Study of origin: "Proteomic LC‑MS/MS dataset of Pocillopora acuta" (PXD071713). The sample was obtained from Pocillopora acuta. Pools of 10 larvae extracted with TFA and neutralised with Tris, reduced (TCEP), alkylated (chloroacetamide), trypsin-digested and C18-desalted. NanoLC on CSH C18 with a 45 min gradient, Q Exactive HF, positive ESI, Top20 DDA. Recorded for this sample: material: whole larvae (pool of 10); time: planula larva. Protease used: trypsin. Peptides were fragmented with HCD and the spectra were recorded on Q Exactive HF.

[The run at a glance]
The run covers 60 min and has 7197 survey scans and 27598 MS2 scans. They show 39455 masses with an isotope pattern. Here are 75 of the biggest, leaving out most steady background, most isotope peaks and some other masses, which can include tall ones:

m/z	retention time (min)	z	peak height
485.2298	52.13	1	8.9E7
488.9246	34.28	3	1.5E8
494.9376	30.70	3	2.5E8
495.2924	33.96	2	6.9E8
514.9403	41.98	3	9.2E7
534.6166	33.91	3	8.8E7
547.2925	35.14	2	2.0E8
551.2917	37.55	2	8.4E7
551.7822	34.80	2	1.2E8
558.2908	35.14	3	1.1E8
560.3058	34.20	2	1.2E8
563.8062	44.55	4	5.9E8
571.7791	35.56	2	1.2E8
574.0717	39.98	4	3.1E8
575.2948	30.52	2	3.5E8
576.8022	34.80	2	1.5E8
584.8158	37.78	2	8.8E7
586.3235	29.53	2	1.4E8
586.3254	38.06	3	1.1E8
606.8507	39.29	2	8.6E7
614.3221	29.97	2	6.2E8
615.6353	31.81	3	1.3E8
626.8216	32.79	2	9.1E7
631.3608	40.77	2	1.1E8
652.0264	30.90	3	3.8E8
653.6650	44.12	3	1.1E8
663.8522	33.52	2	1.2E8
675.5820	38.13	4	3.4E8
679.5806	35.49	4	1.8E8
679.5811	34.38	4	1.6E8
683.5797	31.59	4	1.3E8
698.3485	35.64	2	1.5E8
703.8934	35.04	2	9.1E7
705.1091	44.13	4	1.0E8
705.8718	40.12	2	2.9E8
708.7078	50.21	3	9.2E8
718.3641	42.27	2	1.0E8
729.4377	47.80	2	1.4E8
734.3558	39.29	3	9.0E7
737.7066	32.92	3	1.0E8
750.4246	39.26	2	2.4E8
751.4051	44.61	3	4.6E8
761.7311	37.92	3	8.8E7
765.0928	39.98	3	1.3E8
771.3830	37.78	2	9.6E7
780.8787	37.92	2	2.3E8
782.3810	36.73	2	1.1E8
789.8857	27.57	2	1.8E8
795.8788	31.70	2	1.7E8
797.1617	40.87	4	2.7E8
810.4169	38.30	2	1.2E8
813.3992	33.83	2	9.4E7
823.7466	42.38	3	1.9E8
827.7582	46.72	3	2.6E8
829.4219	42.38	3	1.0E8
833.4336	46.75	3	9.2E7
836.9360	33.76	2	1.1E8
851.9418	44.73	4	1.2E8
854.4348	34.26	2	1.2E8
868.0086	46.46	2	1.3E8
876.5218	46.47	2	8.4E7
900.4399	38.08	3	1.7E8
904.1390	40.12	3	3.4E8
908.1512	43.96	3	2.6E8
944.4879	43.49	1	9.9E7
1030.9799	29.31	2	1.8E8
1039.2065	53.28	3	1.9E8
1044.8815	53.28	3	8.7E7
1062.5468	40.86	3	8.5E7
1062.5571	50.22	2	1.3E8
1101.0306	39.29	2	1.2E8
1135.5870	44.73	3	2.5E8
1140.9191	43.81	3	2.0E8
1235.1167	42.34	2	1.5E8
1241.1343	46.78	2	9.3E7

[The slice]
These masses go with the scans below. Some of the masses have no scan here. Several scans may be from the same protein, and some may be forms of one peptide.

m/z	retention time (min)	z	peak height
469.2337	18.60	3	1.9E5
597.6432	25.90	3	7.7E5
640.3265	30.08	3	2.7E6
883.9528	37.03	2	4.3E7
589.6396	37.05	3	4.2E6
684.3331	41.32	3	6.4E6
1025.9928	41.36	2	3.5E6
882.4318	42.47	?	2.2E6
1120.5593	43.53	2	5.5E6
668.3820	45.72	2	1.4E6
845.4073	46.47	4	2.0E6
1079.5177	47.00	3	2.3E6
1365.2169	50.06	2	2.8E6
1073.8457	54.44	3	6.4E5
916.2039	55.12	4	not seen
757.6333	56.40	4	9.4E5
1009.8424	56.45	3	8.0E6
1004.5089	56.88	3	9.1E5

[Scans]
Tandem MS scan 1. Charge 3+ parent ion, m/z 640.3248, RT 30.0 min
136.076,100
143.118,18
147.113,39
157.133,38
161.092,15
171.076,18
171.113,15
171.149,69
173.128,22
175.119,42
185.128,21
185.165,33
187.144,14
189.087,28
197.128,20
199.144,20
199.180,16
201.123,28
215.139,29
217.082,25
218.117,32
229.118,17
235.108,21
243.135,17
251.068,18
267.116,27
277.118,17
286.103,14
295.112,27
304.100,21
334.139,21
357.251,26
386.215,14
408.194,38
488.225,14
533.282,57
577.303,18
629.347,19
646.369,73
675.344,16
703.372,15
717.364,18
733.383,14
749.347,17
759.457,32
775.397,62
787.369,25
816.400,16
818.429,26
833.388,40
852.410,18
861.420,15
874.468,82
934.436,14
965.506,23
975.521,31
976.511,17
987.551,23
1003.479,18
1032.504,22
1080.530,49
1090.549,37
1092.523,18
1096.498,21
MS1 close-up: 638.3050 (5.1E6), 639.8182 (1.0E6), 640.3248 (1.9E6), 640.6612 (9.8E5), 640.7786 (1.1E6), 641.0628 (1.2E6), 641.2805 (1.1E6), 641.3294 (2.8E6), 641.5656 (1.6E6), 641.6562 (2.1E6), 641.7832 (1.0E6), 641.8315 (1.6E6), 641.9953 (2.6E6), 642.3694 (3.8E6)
Assignment: VVELEKENDSFGFHIR
Estimated probability: 0.90
From: PDZ domain-containing protein (pdam_00022074, A0A3M6TZV1, Pocillopora damicornis)
Matched peaks: a2 171.15, y1 175.12, b2 199.14, y5 629.35, y11 2+ 675.34, b14 2+ 816.40, y14-NH3 2+ 852.41, y9 1092.52

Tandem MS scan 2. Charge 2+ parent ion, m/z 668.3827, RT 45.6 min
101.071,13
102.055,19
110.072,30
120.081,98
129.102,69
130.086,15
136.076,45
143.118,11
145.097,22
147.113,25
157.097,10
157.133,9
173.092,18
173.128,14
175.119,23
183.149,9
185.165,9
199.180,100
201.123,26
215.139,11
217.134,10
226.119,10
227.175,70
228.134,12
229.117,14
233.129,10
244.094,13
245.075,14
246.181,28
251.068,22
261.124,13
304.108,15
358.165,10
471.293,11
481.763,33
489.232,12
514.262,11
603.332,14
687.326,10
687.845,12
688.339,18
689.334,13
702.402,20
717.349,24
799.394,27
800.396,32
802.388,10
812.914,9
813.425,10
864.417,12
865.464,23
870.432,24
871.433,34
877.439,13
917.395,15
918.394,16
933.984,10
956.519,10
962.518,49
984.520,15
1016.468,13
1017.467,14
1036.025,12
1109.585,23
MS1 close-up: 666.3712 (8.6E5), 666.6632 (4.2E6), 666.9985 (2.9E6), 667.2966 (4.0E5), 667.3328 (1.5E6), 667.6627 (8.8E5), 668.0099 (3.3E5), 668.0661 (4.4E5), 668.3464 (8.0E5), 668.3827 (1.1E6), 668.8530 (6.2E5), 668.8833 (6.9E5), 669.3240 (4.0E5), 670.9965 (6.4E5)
Assignment: LIFPYVELDVK
Estimated probability: 0.99
From: Isocitrate dehydrogenase [NADP] (pdam_00023242, A0A3M6TVL1, Pocillopora damicornis)
Matched peaks: imm(E) 102.06, imm(F) 120.08, y1-H2O 129.10, y1-NH3 130.09, imm(Y) 136.08, y1 147.11, a2 199.18, int(VE-CO) 201.12, b2 227.18, int(VE) 229.12, int(PY-CO) 233.13, y2 246.18, int(PY) 261.12, b4 471.29, y8 2+ 481.76, int(PYVE) 489.23, y5 603.33, y6 702.40, int(PYVELD) 717.35, y7 865.46, y8 962.52, y9 1109.59

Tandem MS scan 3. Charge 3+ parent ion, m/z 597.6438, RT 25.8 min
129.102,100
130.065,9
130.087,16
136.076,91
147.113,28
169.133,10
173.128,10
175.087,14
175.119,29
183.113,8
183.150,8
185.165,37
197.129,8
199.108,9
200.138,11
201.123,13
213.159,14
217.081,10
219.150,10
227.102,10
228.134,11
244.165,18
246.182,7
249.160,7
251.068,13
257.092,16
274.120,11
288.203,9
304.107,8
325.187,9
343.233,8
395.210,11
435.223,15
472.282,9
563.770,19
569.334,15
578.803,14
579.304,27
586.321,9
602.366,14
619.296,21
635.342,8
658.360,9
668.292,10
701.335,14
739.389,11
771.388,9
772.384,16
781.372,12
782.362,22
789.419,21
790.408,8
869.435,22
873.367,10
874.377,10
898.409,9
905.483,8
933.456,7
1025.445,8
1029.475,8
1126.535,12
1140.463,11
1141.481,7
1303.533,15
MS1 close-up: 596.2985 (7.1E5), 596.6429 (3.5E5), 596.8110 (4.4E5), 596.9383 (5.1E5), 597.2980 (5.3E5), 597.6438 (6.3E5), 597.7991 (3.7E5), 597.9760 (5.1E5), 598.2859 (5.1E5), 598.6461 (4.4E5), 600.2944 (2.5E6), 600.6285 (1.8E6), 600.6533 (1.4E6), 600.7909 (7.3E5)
Assignment: GKVEMIYTPADGGEPVK
Estimated probability: 0.90
From: Isocitrate dehydrogenase [NADP] (pdam_00023242, A0A3M6TVL1, Pocillopora damicornis)
Matched peaks: y1-H2O 129.10, y1-NH3 130.09, imm(Y) 136.08, y1 147.11, b4-NH3 2+ 199.11, y2 246.18, y3 343.23, y9 2+ 435.22, y4 472.28, y6 586.32, b6 658.36, y8 772.38, y9 869.44

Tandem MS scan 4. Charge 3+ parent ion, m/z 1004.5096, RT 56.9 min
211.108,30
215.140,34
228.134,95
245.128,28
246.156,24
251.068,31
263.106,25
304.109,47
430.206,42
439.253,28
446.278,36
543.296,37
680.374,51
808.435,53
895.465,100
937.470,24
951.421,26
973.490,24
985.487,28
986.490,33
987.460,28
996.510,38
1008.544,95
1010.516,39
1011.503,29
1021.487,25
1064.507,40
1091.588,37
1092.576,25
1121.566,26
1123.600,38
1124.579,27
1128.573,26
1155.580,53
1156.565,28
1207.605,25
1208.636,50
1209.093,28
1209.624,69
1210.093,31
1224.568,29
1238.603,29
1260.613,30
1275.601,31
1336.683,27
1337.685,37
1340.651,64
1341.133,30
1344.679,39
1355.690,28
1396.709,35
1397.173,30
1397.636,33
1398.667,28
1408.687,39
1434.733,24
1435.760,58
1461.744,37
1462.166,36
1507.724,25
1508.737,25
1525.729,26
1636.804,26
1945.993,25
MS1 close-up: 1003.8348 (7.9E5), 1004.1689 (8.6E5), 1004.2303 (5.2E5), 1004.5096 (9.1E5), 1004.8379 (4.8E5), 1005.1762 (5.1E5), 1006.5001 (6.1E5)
Assignment: ASSEFPFGQLPVLEVDGVMLSQSFSIAR
Estimated probability: 0.90
From: Glutathione S-transferase (PMEA_00020781, A0AAU9XD03, Pocillopora meandrina)
Matched peaks: y2 246.16, int(PFGQ) 430.21, int(PVLE) 439.25, y4 446.28, int(PFGQL) 543.30, y6 680.37, y7 808.44, y8 895.47, b9 951.42, y9 1008.54, b10 1064.51, y10-H2O 1121.57, y21 2+ 1123.60, b12 1260.61, b13-H2O 1355.69, y27-H2O 2+ 1461.74

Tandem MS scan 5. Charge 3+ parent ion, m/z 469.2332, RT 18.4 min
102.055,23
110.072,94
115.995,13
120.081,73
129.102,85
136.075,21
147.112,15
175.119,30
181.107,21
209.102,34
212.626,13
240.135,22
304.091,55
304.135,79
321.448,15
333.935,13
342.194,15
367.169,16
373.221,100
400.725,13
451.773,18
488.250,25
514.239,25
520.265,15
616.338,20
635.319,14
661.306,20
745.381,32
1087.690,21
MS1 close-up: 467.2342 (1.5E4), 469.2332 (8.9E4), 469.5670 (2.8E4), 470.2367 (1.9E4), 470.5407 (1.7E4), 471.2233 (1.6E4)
Assignment: HASAFFEKDPTR
Estimated probability: 0.99
From: Glutathione S-transferase (PMEA_00020781, A0AAU9XD03, Pocillopora meandrina)
Matched peaks: imm(E) 102.06, imm(H) 110.07, imm(F) 120.08, y1 175.12, a2 181.11, b2 209.10, b4 367.17, y3 373.22, y4 488.25, b5 514.24, y8 2+ 520.27, y5 616.34, b6 661.31, y6 745.38

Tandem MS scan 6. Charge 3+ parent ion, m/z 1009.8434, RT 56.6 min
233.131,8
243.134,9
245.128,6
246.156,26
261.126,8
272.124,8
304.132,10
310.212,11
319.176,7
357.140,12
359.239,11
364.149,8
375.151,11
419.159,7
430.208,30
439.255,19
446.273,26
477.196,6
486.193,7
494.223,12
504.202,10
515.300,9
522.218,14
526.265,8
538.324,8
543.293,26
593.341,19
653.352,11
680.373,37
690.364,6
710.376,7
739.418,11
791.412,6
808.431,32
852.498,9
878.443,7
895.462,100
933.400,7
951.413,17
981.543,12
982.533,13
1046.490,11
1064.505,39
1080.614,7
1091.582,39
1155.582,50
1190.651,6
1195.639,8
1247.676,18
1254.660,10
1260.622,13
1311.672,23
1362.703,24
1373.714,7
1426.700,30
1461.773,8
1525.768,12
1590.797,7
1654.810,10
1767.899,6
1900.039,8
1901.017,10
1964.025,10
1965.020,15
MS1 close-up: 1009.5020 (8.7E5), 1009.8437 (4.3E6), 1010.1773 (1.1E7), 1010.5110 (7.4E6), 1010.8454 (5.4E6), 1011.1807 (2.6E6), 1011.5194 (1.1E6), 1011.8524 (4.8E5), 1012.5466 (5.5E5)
Against scan 4, the neutral mass is about 16.00 Da heavier. Shared peaks include scan 4's b9, b10, b12, y2, y4, y6, y7 and y8.
Assignment: ASSEFPFGQLPVLEVDGVM(ox)LSQSFSIAR
Estimated probability: 0.99
From: Glutathione S-transferase (PMEA_00020781, A0AAU9XD03, Pocillopora meandrina)
Matched peaks: int(M(ox)L-CO) 233.13, int(LE) 243.13, int(FP) 245.13, y2 246.16, int(M(ox)L) 261.13, int(VDG) 272.12, int(GVM(ox)) 304.13, int(LPV) 310.21, b4-H2O 357.14, y3 359.24, int(SEF) 364.15, b4 375.15, int(DGVM(ox)) 419.16, int(PFGQ) 430.21, int(PVLE) 439.26, y4 446.27, a5 494.22, b5 522.22, int(PVLEV) 538.32, int(PFGQL) 543.29, y5 593.34, int(PVLEVD) 653.35, y6 680.37, y7-NH3 791.41, y7 808.43, y8-NH3 878.44, y8 895.46, b9 951.41, b10-H2O 1046.49, b10 1064.51, y10-CH4SO 1091.58, y10 1155.58, y11-CH4SO 1190.65, y12-CH4SO 1247.68, y11 1254.66, b12 1260.62, y12 1311.67, y13-CH4SO 1362.70, b13 1373.71, y13 1426.70, y14-CH4SO 1461.77, y14 1525.77, y15 1654.81, y16 1767.90, y18 1964.03, y18 13C 1965.02

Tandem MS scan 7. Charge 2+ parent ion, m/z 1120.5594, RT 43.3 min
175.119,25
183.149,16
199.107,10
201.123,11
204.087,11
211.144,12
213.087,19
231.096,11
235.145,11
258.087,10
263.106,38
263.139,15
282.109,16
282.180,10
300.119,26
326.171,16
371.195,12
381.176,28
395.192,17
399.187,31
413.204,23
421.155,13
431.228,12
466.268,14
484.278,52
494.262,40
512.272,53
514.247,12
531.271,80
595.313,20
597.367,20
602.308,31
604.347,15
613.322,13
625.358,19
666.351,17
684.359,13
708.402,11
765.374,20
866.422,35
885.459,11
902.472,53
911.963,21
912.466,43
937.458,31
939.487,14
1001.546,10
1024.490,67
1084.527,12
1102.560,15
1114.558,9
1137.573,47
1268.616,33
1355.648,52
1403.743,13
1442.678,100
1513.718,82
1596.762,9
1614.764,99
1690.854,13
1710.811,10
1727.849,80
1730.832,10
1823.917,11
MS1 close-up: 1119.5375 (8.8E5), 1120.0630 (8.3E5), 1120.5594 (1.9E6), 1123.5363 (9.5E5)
Assignment: unassigned
A peptide near this m/z would explain some peaks: LPDSVLTASSMLSATYAPGMAR (2+), giving y1 175.12, b2 211.14, b3 326.17, b4 413.20, b5 512.27, y5 531.27, y6 602.31, b6 625.36, y7 765.37, y8 866.42, y9 937.46, y10 1024.49, y11 1137.57, y12 1268.62, y13 1355.65, y14 1442.68, y15 1513.72, y16 1614.76, y17 1727.85

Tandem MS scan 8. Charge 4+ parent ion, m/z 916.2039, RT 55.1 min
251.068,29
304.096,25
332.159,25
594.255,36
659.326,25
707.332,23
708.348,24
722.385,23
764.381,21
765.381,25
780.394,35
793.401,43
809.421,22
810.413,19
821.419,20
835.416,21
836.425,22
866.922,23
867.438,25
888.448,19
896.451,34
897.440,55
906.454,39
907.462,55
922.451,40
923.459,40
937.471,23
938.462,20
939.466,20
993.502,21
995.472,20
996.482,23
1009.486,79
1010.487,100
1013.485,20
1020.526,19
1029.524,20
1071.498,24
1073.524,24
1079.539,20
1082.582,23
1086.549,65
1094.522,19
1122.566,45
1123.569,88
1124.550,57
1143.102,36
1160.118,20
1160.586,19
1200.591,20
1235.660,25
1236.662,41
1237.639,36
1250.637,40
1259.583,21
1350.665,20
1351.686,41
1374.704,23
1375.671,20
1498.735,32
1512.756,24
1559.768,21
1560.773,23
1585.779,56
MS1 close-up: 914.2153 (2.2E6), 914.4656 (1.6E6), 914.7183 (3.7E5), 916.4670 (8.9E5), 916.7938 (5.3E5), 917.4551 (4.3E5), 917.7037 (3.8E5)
Assignment: QQDDDAVAGLFSQIGELYVVHHIWAYEDLATR via the M+2 peak
Estimated probability: 0.85
From: NIPSNAP domain-containing protein (PMEA_00002581, A0AAU9WE01, Pocillopora meandrina)
Matched peaks: y7 867.44, y8 938.46, y8 13C 939.47, y16 2+ 993.50, b10-H2O 995.47, b10-H2O 13C 996.48, y18 2+ 1086.55, y9 1124.55, y19 2+ 1143.10, y10 1237.64, y21 2+ 1250.64, y11 1374.70

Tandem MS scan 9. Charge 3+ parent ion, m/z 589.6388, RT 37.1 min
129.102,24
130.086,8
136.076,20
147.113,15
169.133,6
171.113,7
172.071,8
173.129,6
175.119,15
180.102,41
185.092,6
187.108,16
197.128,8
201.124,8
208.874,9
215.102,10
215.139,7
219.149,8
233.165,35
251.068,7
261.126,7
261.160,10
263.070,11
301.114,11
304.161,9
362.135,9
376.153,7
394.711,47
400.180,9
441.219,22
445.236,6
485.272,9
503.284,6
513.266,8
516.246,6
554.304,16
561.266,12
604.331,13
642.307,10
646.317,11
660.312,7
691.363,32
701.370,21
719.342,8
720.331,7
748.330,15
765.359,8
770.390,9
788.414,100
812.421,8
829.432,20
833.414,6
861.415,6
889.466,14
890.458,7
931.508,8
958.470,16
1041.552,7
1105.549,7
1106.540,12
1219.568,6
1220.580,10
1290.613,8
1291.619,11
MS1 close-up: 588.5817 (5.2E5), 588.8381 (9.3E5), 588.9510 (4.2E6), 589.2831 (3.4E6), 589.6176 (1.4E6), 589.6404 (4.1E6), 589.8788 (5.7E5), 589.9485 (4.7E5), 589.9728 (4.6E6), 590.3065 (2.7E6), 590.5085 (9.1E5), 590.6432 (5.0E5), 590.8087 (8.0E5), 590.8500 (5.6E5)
Assignment: FLGNEFGLTPSTNLEK
Estimated probability: 0.99
From: Glutathione S-transferase (PMEA_00020781, A0AAU9XD03, Pocillopora meandrina)
Matched peaks: y1-H2O 129.10, y1-NH3 130.09, y1 147.11, int(LG) 171.11, int(GN) 172.07, int(PS) 185.09, int(LT-H2O) 197.13, int(LT) 215.14, a2 233.17, b2 261.16, int(GNE) 301.11, y7 2+ 394.71, int(PSTN) 400.18, y8 2+ 445.24, y4-H2O 485.27, y4 503.28, int(PSTNL) 513.27, b5 561.27, y5 604.33, int(PSTNLE) 642.31, y6 691.36, b7-NH3 748.33, b7 765.36, y7 788.41, b8-NH3 861.42, y8 889.47, y10-H2O 1041.55

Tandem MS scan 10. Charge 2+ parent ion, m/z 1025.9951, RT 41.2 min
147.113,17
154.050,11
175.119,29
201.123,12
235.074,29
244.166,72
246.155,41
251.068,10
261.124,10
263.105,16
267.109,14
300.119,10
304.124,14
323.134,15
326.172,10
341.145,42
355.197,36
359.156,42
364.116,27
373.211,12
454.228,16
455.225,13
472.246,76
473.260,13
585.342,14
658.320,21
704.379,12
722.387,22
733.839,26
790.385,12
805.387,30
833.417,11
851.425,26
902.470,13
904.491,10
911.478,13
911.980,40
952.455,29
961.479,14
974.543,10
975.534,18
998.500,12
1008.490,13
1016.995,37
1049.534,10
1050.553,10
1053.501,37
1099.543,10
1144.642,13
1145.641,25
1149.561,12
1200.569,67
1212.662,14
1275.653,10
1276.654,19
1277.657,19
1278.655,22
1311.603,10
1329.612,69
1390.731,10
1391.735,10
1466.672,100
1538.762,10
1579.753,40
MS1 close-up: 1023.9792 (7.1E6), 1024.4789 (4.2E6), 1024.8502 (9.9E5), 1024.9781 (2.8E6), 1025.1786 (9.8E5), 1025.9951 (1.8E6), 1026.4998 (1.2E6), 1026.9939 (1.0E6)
Assignment: ETQLLHEFTFFGEPEAR
Estimated probability: 0.99
From: NIPSNAP domain-containing protein (PMEA_00002581, A0AAU9WE01, Pocillopora meandrina)
Matched peaks: y1 175.12, y2 246.16, int(HE) 267.11, b3-H2O 341.15, b3 359.16, b4-H2O 454.23, y4-NH3 455.23, b4 472.25, y6 658.32, b6-H2O 704.38, b6 722.39, y12 2+ 733.84, b13 2+ 790.39, y7 805.39, b7-H2O 833.42, b7 851.43, y8 952.46, y16 2+ 961.48, b8 998.50, precursor-H2O 2+ 1017.00, y9 1053.50, b9 1099.54, y10 1200.57, y11-H2O 1311.60, y11 1329.61, y12 1466.67, b13 1579.75

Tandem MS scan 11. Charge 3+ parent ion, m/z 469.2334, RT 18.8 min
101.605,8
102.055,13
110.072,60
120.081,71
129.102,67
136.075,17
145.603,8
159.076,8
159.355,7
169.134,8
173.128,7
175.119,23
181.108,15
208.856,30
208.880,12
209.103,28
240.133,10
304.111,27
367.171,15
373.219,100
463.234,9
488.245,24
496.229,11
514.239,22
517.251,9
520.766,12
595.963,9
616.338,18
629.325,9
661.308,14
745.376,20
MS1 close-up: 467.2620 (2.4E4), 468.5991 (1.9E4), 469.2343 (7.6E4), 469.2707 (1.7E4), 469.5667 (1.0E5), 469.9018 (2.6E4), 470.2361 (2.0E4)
The same precursor as scan 5 and at about the same time. The peaks in common include that scan's b4, b5, b6, y1, y3, y4, y5 and y6.
Assignment: HASAFFEKDPTR
Estimated probability: 0.99
From: Glutathione S-transferase (PMEA_00020781, A0AAU9XD03, Pocillopora meandrina)
Matched peaks: imm(E) 102.06, imm(H) 110.07, imm(F) 120.08, int(AS) 159.08, y1 175.12, a2 181.11, b2 209.10, b4 367.17, y3 373.22, precursor-H2O 3+ 463.23, y4 488.25, b5-H2O 496.23, b5 514.24, y5 616.34, b6 661.31, y6 745.38

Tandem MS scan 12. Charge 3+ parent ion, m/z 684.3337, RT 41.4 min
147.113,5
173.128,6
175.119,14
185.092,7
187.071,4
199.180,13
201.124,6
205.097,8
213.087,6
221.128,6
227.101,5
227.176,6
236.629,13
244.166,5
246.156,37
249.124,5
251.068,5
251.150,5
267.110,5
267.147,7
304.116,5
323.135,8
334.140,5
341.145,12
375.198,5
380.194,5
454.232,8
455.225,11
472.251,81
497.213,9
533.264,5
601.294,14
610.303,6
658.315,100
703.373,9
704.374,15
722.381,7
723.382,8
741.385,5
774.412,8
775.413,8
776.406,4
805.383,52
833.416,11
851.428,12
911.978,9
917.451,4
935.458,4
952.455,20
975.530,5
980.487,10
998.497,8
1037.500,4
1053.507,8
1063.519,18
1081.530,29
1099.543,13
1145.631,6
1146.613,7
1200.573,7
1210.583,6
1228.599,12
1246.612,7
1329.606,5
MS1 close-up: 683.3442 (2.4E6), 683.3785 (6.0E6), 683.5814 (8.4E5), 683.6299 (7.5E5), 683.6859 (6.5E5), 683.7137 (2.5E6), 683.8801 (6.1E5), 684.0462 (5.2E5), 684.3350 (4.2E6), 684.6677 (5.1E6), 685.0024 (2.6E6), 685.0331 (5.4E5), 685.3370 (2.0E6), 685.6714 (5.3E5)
Same neutral mass as scan 10, in a different charge state and at about the same time. Recurring here: that scan's y1, y2, y6, y7, y8, y9, y10 and y11.
Assignment: ETQLLHEFTFFGEPEAR
Estimated probability: 0.99
From: NIPSNAP domain-containing protein (PMEA_00002581, A0AAU9WE01, Pocillopora meandrina)
Matched peaks: y1 175.12, int(GE) 187.07, int(LL-CO) 199.18, int(FG) 205.10, b2-H2O 213.09, int(FT-CO) 221.13, int(EP) 227.10, int(LL) 227.18, y4 2+ 236.63, y2 246.16, int(FT) 249.12, int(LH) 251.15, int(HE) 267.11, int(FGE) 334.14, b3-H2O 341.15, y3 375.20, int(LHE) 380.19, b4-H2O 454.23, y4-NH3 455.23, y4 472.25, y5 601.29, y6 658.32, b6-H2O 704.37, b6 722.38, y7 805.38, b7-H2O 833.42, b7 851.43, y8 952.46, b8-H2O 980.49, b8 998.50, y9 1053.51, b9-H2O 1081.53, b9 1099.54, y10 1200.57, b10-H2O 1228.60, b10 1246.61, y11 1329.61

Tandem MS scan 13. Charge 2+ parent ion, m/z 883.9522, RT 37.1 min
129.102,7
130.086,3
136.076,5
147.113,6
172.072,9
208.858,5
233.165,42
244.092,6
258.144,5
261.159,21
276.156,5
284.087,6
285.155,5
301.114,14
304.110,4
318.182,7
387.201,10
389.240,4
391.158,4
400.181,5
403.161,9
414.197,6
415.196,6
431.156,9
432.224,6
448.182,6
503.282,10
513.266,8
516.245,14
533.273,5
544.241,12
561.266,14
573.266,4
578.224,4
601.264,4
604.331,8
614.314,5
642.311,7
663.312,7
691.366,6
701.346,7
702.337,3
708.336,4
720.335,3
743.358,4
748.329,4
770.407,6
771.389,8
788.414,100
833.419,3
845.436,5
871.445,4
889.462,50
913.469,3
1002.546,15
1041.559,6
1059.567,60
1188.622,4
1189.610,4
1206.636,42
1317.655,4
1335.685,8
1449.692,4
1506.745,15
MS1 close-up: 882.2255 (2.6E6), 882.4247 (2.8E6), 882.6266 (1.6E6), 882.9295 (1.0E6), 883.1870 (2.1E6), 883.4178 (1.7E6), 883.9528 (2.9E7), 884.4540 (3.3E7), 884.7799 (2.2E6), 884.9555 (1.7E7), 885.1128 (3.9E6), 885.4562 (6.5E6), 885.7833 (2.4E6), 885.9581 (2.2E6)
Same neutral mass as scan 9, in a different charge state and at about the same time. Recurring here: that scan's b2, b5, y1, y4, y5, y6, y7 and y8.
Assignment: FLGNEFGLTPSTNLEK
Estimated probability: 0.99
From: Glutathione S-transferase (PMEA_00020781, A0AAU9XD03, Pocillopora meandrina)
Matched peaks: y1-H2O 129.10, y1-NH3 130.09, y1 147.11, int(GN) 172.07, a2 233.17, int(NE) 244.09, y2-H2O 258.14, b2 261.16, y2 276.16, int(LGN) 285.16, int(GNE) 301.11, b3 318.18, y3 389.24, int(NEF) 391.16, int(PSTN) 400.18, int(LGNE) 414.20, b4-NH3 415.20, b4 432.22, int(GNEF) 448.18, y4 503.28, int(PSTNL) 513.27, a5 533.27, b5-NH3 544.24, b5 561.27, y5 604.33, int(PSTNLE) 642.31, y6 691.37, b6 708.34, b7-NH3 748.33, y7-H2O 770.41, y7-NH3 771.39, y7 788.41, y8-H2O 871.45, y8 889.46, y9 1002.55, y10-H2O 1041.56, y10 1059.57, y11-H2O 1188.62, y11-NH3 1189.61, y11 1206.64, y12 1335.69, y14 1506.75

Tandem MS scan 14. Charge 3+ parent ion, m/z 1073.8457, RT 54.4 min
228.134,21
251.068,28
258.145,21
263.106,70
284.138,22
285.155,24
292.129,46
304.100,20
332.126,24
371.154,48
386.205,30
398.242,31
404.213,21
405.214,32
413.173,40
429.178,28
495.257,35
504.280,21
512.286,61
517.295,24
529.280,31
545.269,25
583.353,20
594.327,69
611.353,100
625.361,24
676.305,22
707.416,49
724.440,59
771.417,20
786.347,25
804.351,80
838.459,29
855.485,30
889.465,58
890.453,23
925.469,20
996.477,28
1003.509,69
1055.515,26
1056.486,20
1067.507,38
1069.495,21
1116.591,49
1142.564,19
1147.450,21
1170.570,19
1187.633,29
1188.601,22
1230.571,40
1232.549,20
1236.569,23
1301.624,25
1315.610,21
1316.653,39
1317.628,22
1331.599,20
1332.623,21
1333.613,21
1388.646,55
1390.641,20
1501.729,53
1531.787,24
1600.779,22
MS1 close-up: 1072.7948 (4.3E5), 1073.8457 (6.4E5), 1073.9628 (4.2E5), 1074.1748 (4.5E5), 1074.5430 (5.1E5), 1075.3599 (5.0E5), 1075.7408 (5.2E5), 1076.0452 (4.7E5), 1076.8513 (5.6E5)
Assignment: GYALVEYETFKEAEAAMEALNGSDLLEQK
Estimated probability: 0.90
From: RNA-binding protein 8A (pdam_00015009, A0A3M6T5I0, Pocillopora damicornis)
Matched peaks: y2-NH3 258.15, int(LNG) 285.16, b3 292.13, int(AME) 332.13, y3-H2O 386.21, y3 404.21, b4 405.21, b5 504.28, y4 517.30, y11 2+ 594.33, y8 889.47, y9 1003.51, y10 1116.59, y11 1187.63, b11 1301.62, y12 1316.65, b13 1501.73

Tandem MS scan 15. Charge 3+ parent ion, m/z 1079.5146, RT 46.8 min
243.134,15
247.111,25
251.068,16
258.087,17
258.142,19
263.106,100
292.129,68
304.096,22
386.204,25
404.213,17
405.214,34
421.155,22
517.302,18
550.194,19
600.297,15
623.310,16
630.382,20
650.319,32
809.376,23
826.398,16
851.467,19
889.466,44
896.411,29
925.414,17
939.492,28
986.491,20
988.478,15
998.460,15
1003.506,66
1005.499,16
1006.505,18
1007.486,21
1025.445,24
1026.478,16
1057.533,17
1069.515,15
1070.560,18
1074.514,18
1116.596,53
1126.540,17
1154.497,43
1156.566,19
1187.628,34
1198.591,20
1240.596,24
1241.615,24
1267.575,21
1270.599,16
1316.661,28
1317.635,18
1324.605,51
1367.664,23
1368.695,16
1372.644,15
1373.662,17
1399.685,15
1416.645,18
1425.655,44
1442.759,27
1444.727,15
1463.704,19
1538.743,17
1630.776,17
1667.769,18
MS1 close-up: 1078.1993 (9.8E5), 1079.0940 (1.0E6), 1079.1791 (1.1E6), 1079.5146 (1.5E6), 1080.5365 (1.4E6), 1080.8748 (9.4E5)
Assignment: GYALVEYETFKEAEAAM(ox)EALNGSDLLEQK via the M+1 peak
Estimated probability: 0.99
From: RNA-binding protein 8A (pdam_00015009, A0A3M6T5I0, Pocillopora damicornis)
Matched peaks: y2-NH3 258.14, b3 292.13, y3-H2O 386.20, y3 404.21, b4 405.21, y4 517.30, y5 630.38, y12-NH3 2+ 650.32, y8 889.47, b8 925.41, y9-NH3 986.49, y9 1003.51, b9 1026.48, y10 1116.60, y11 1187.63, y12 1316.66, b26 2+ 1416.65, y13 1463.70, b14 1630.78

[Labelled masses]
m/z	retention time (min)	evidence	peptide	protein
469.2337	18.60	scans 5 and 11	HASAFFEKDPTR	Glutathione S-transferase (A0AAU9XD03)
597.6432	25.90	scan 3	GKVEMIYTPADGGEPVK	Isocitrate dehydrogenase [NADP] (A0A3M6TVL1)
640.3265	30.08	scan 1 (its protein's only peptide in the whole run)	VVELEKENDSFGFHIR	PDZ domain-containing protein (A0A3M6TZV1) (rests on one peptide)
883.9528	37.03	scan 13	FLGNEFGLTPSTNLEK	Glutathione S-transferase (A0AAU9XD03)
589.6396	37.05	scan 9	FLGNEFGLTPSTNLEK	Glutathione S-transferase (A0AAU9XD03)
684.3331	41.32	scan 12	ETQLLHEFTFFGEPEAR	NIPSNAP domain-containing protein (A0AAU9WE01)
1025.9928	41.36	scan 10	ETQLLHEFTFFGEPEAR	NIPSNAP domain-containing protein (A0AAU9WE01)
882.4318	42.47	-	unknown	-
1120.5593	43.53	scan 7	unknown	-
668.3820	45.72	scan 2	LIFPYVELDVK	Isocitrate dehydrogenase [NADP] (A0A3M6TVL1)
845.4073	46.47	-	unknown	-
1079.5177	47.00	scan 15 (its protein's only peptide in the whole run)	GYALVEYETFKEAEAAM(ox)EALNGSDLLEQK via the M+1 peak	RNA-binding protein 8A (A0A3M6T5I0) (rests on one peptide)
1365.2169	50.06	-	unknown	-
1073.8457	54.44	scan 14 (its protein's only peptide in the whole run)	GYALVEYETFKEAEAAMEALNGSDLLEQK	RNA-binding protein 8A (A0A3M6T5I0) (rests on one peptide)
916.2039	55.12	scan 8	QQDDDAVAGLFSQIGELYVVHHIWAYEDLATR via the M+2 peak	NIPSNAP domain-containing protein (A0AAU9WE01)
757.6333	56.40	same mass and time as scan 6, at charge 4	ASSEFPFGQLPVLEVDGVM(ox)LSQSFSIAR	Glutathione S-transferase (A0AAU9XD03)
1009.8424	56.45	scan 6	ASSEFPFGQLPVLEVDGVM(ox)LSQSFSIAR	Glutathione S-transferase (A0AAU9XD03)
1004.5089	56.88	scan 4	ASSEFPFGQLPVLEVDGVMLSQSFSIAR	Glutathione S-transferase (A0AAU9XD03)

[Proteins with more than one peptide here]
- Scans 2 and 3: 2 peptides of Isocitrate dehydrogenase [NADP] (pdam_00023242, A0A3M6TVL1, Pocillopora damicornis). These scans cover residues 29-39 and 155-171 of its 432 residues.
- Scans 4, 5, 6, 9, 11 and 13: 3 peptides of Glutathione S-transferase (PMEA_00020781, A0AAU9XD03, Pocillopora meandrina). These scans cover residues 44-87 and 104-115 of its 210 residues.
- Scans 8, 10 and 12: 2 peptides of NIPSNAP domain-containing protein (PMEA_00002581, A0AAU9WE01, Pocillopora meandrina). These scans cover residues 161-177 and 210-241 of its 282 residues.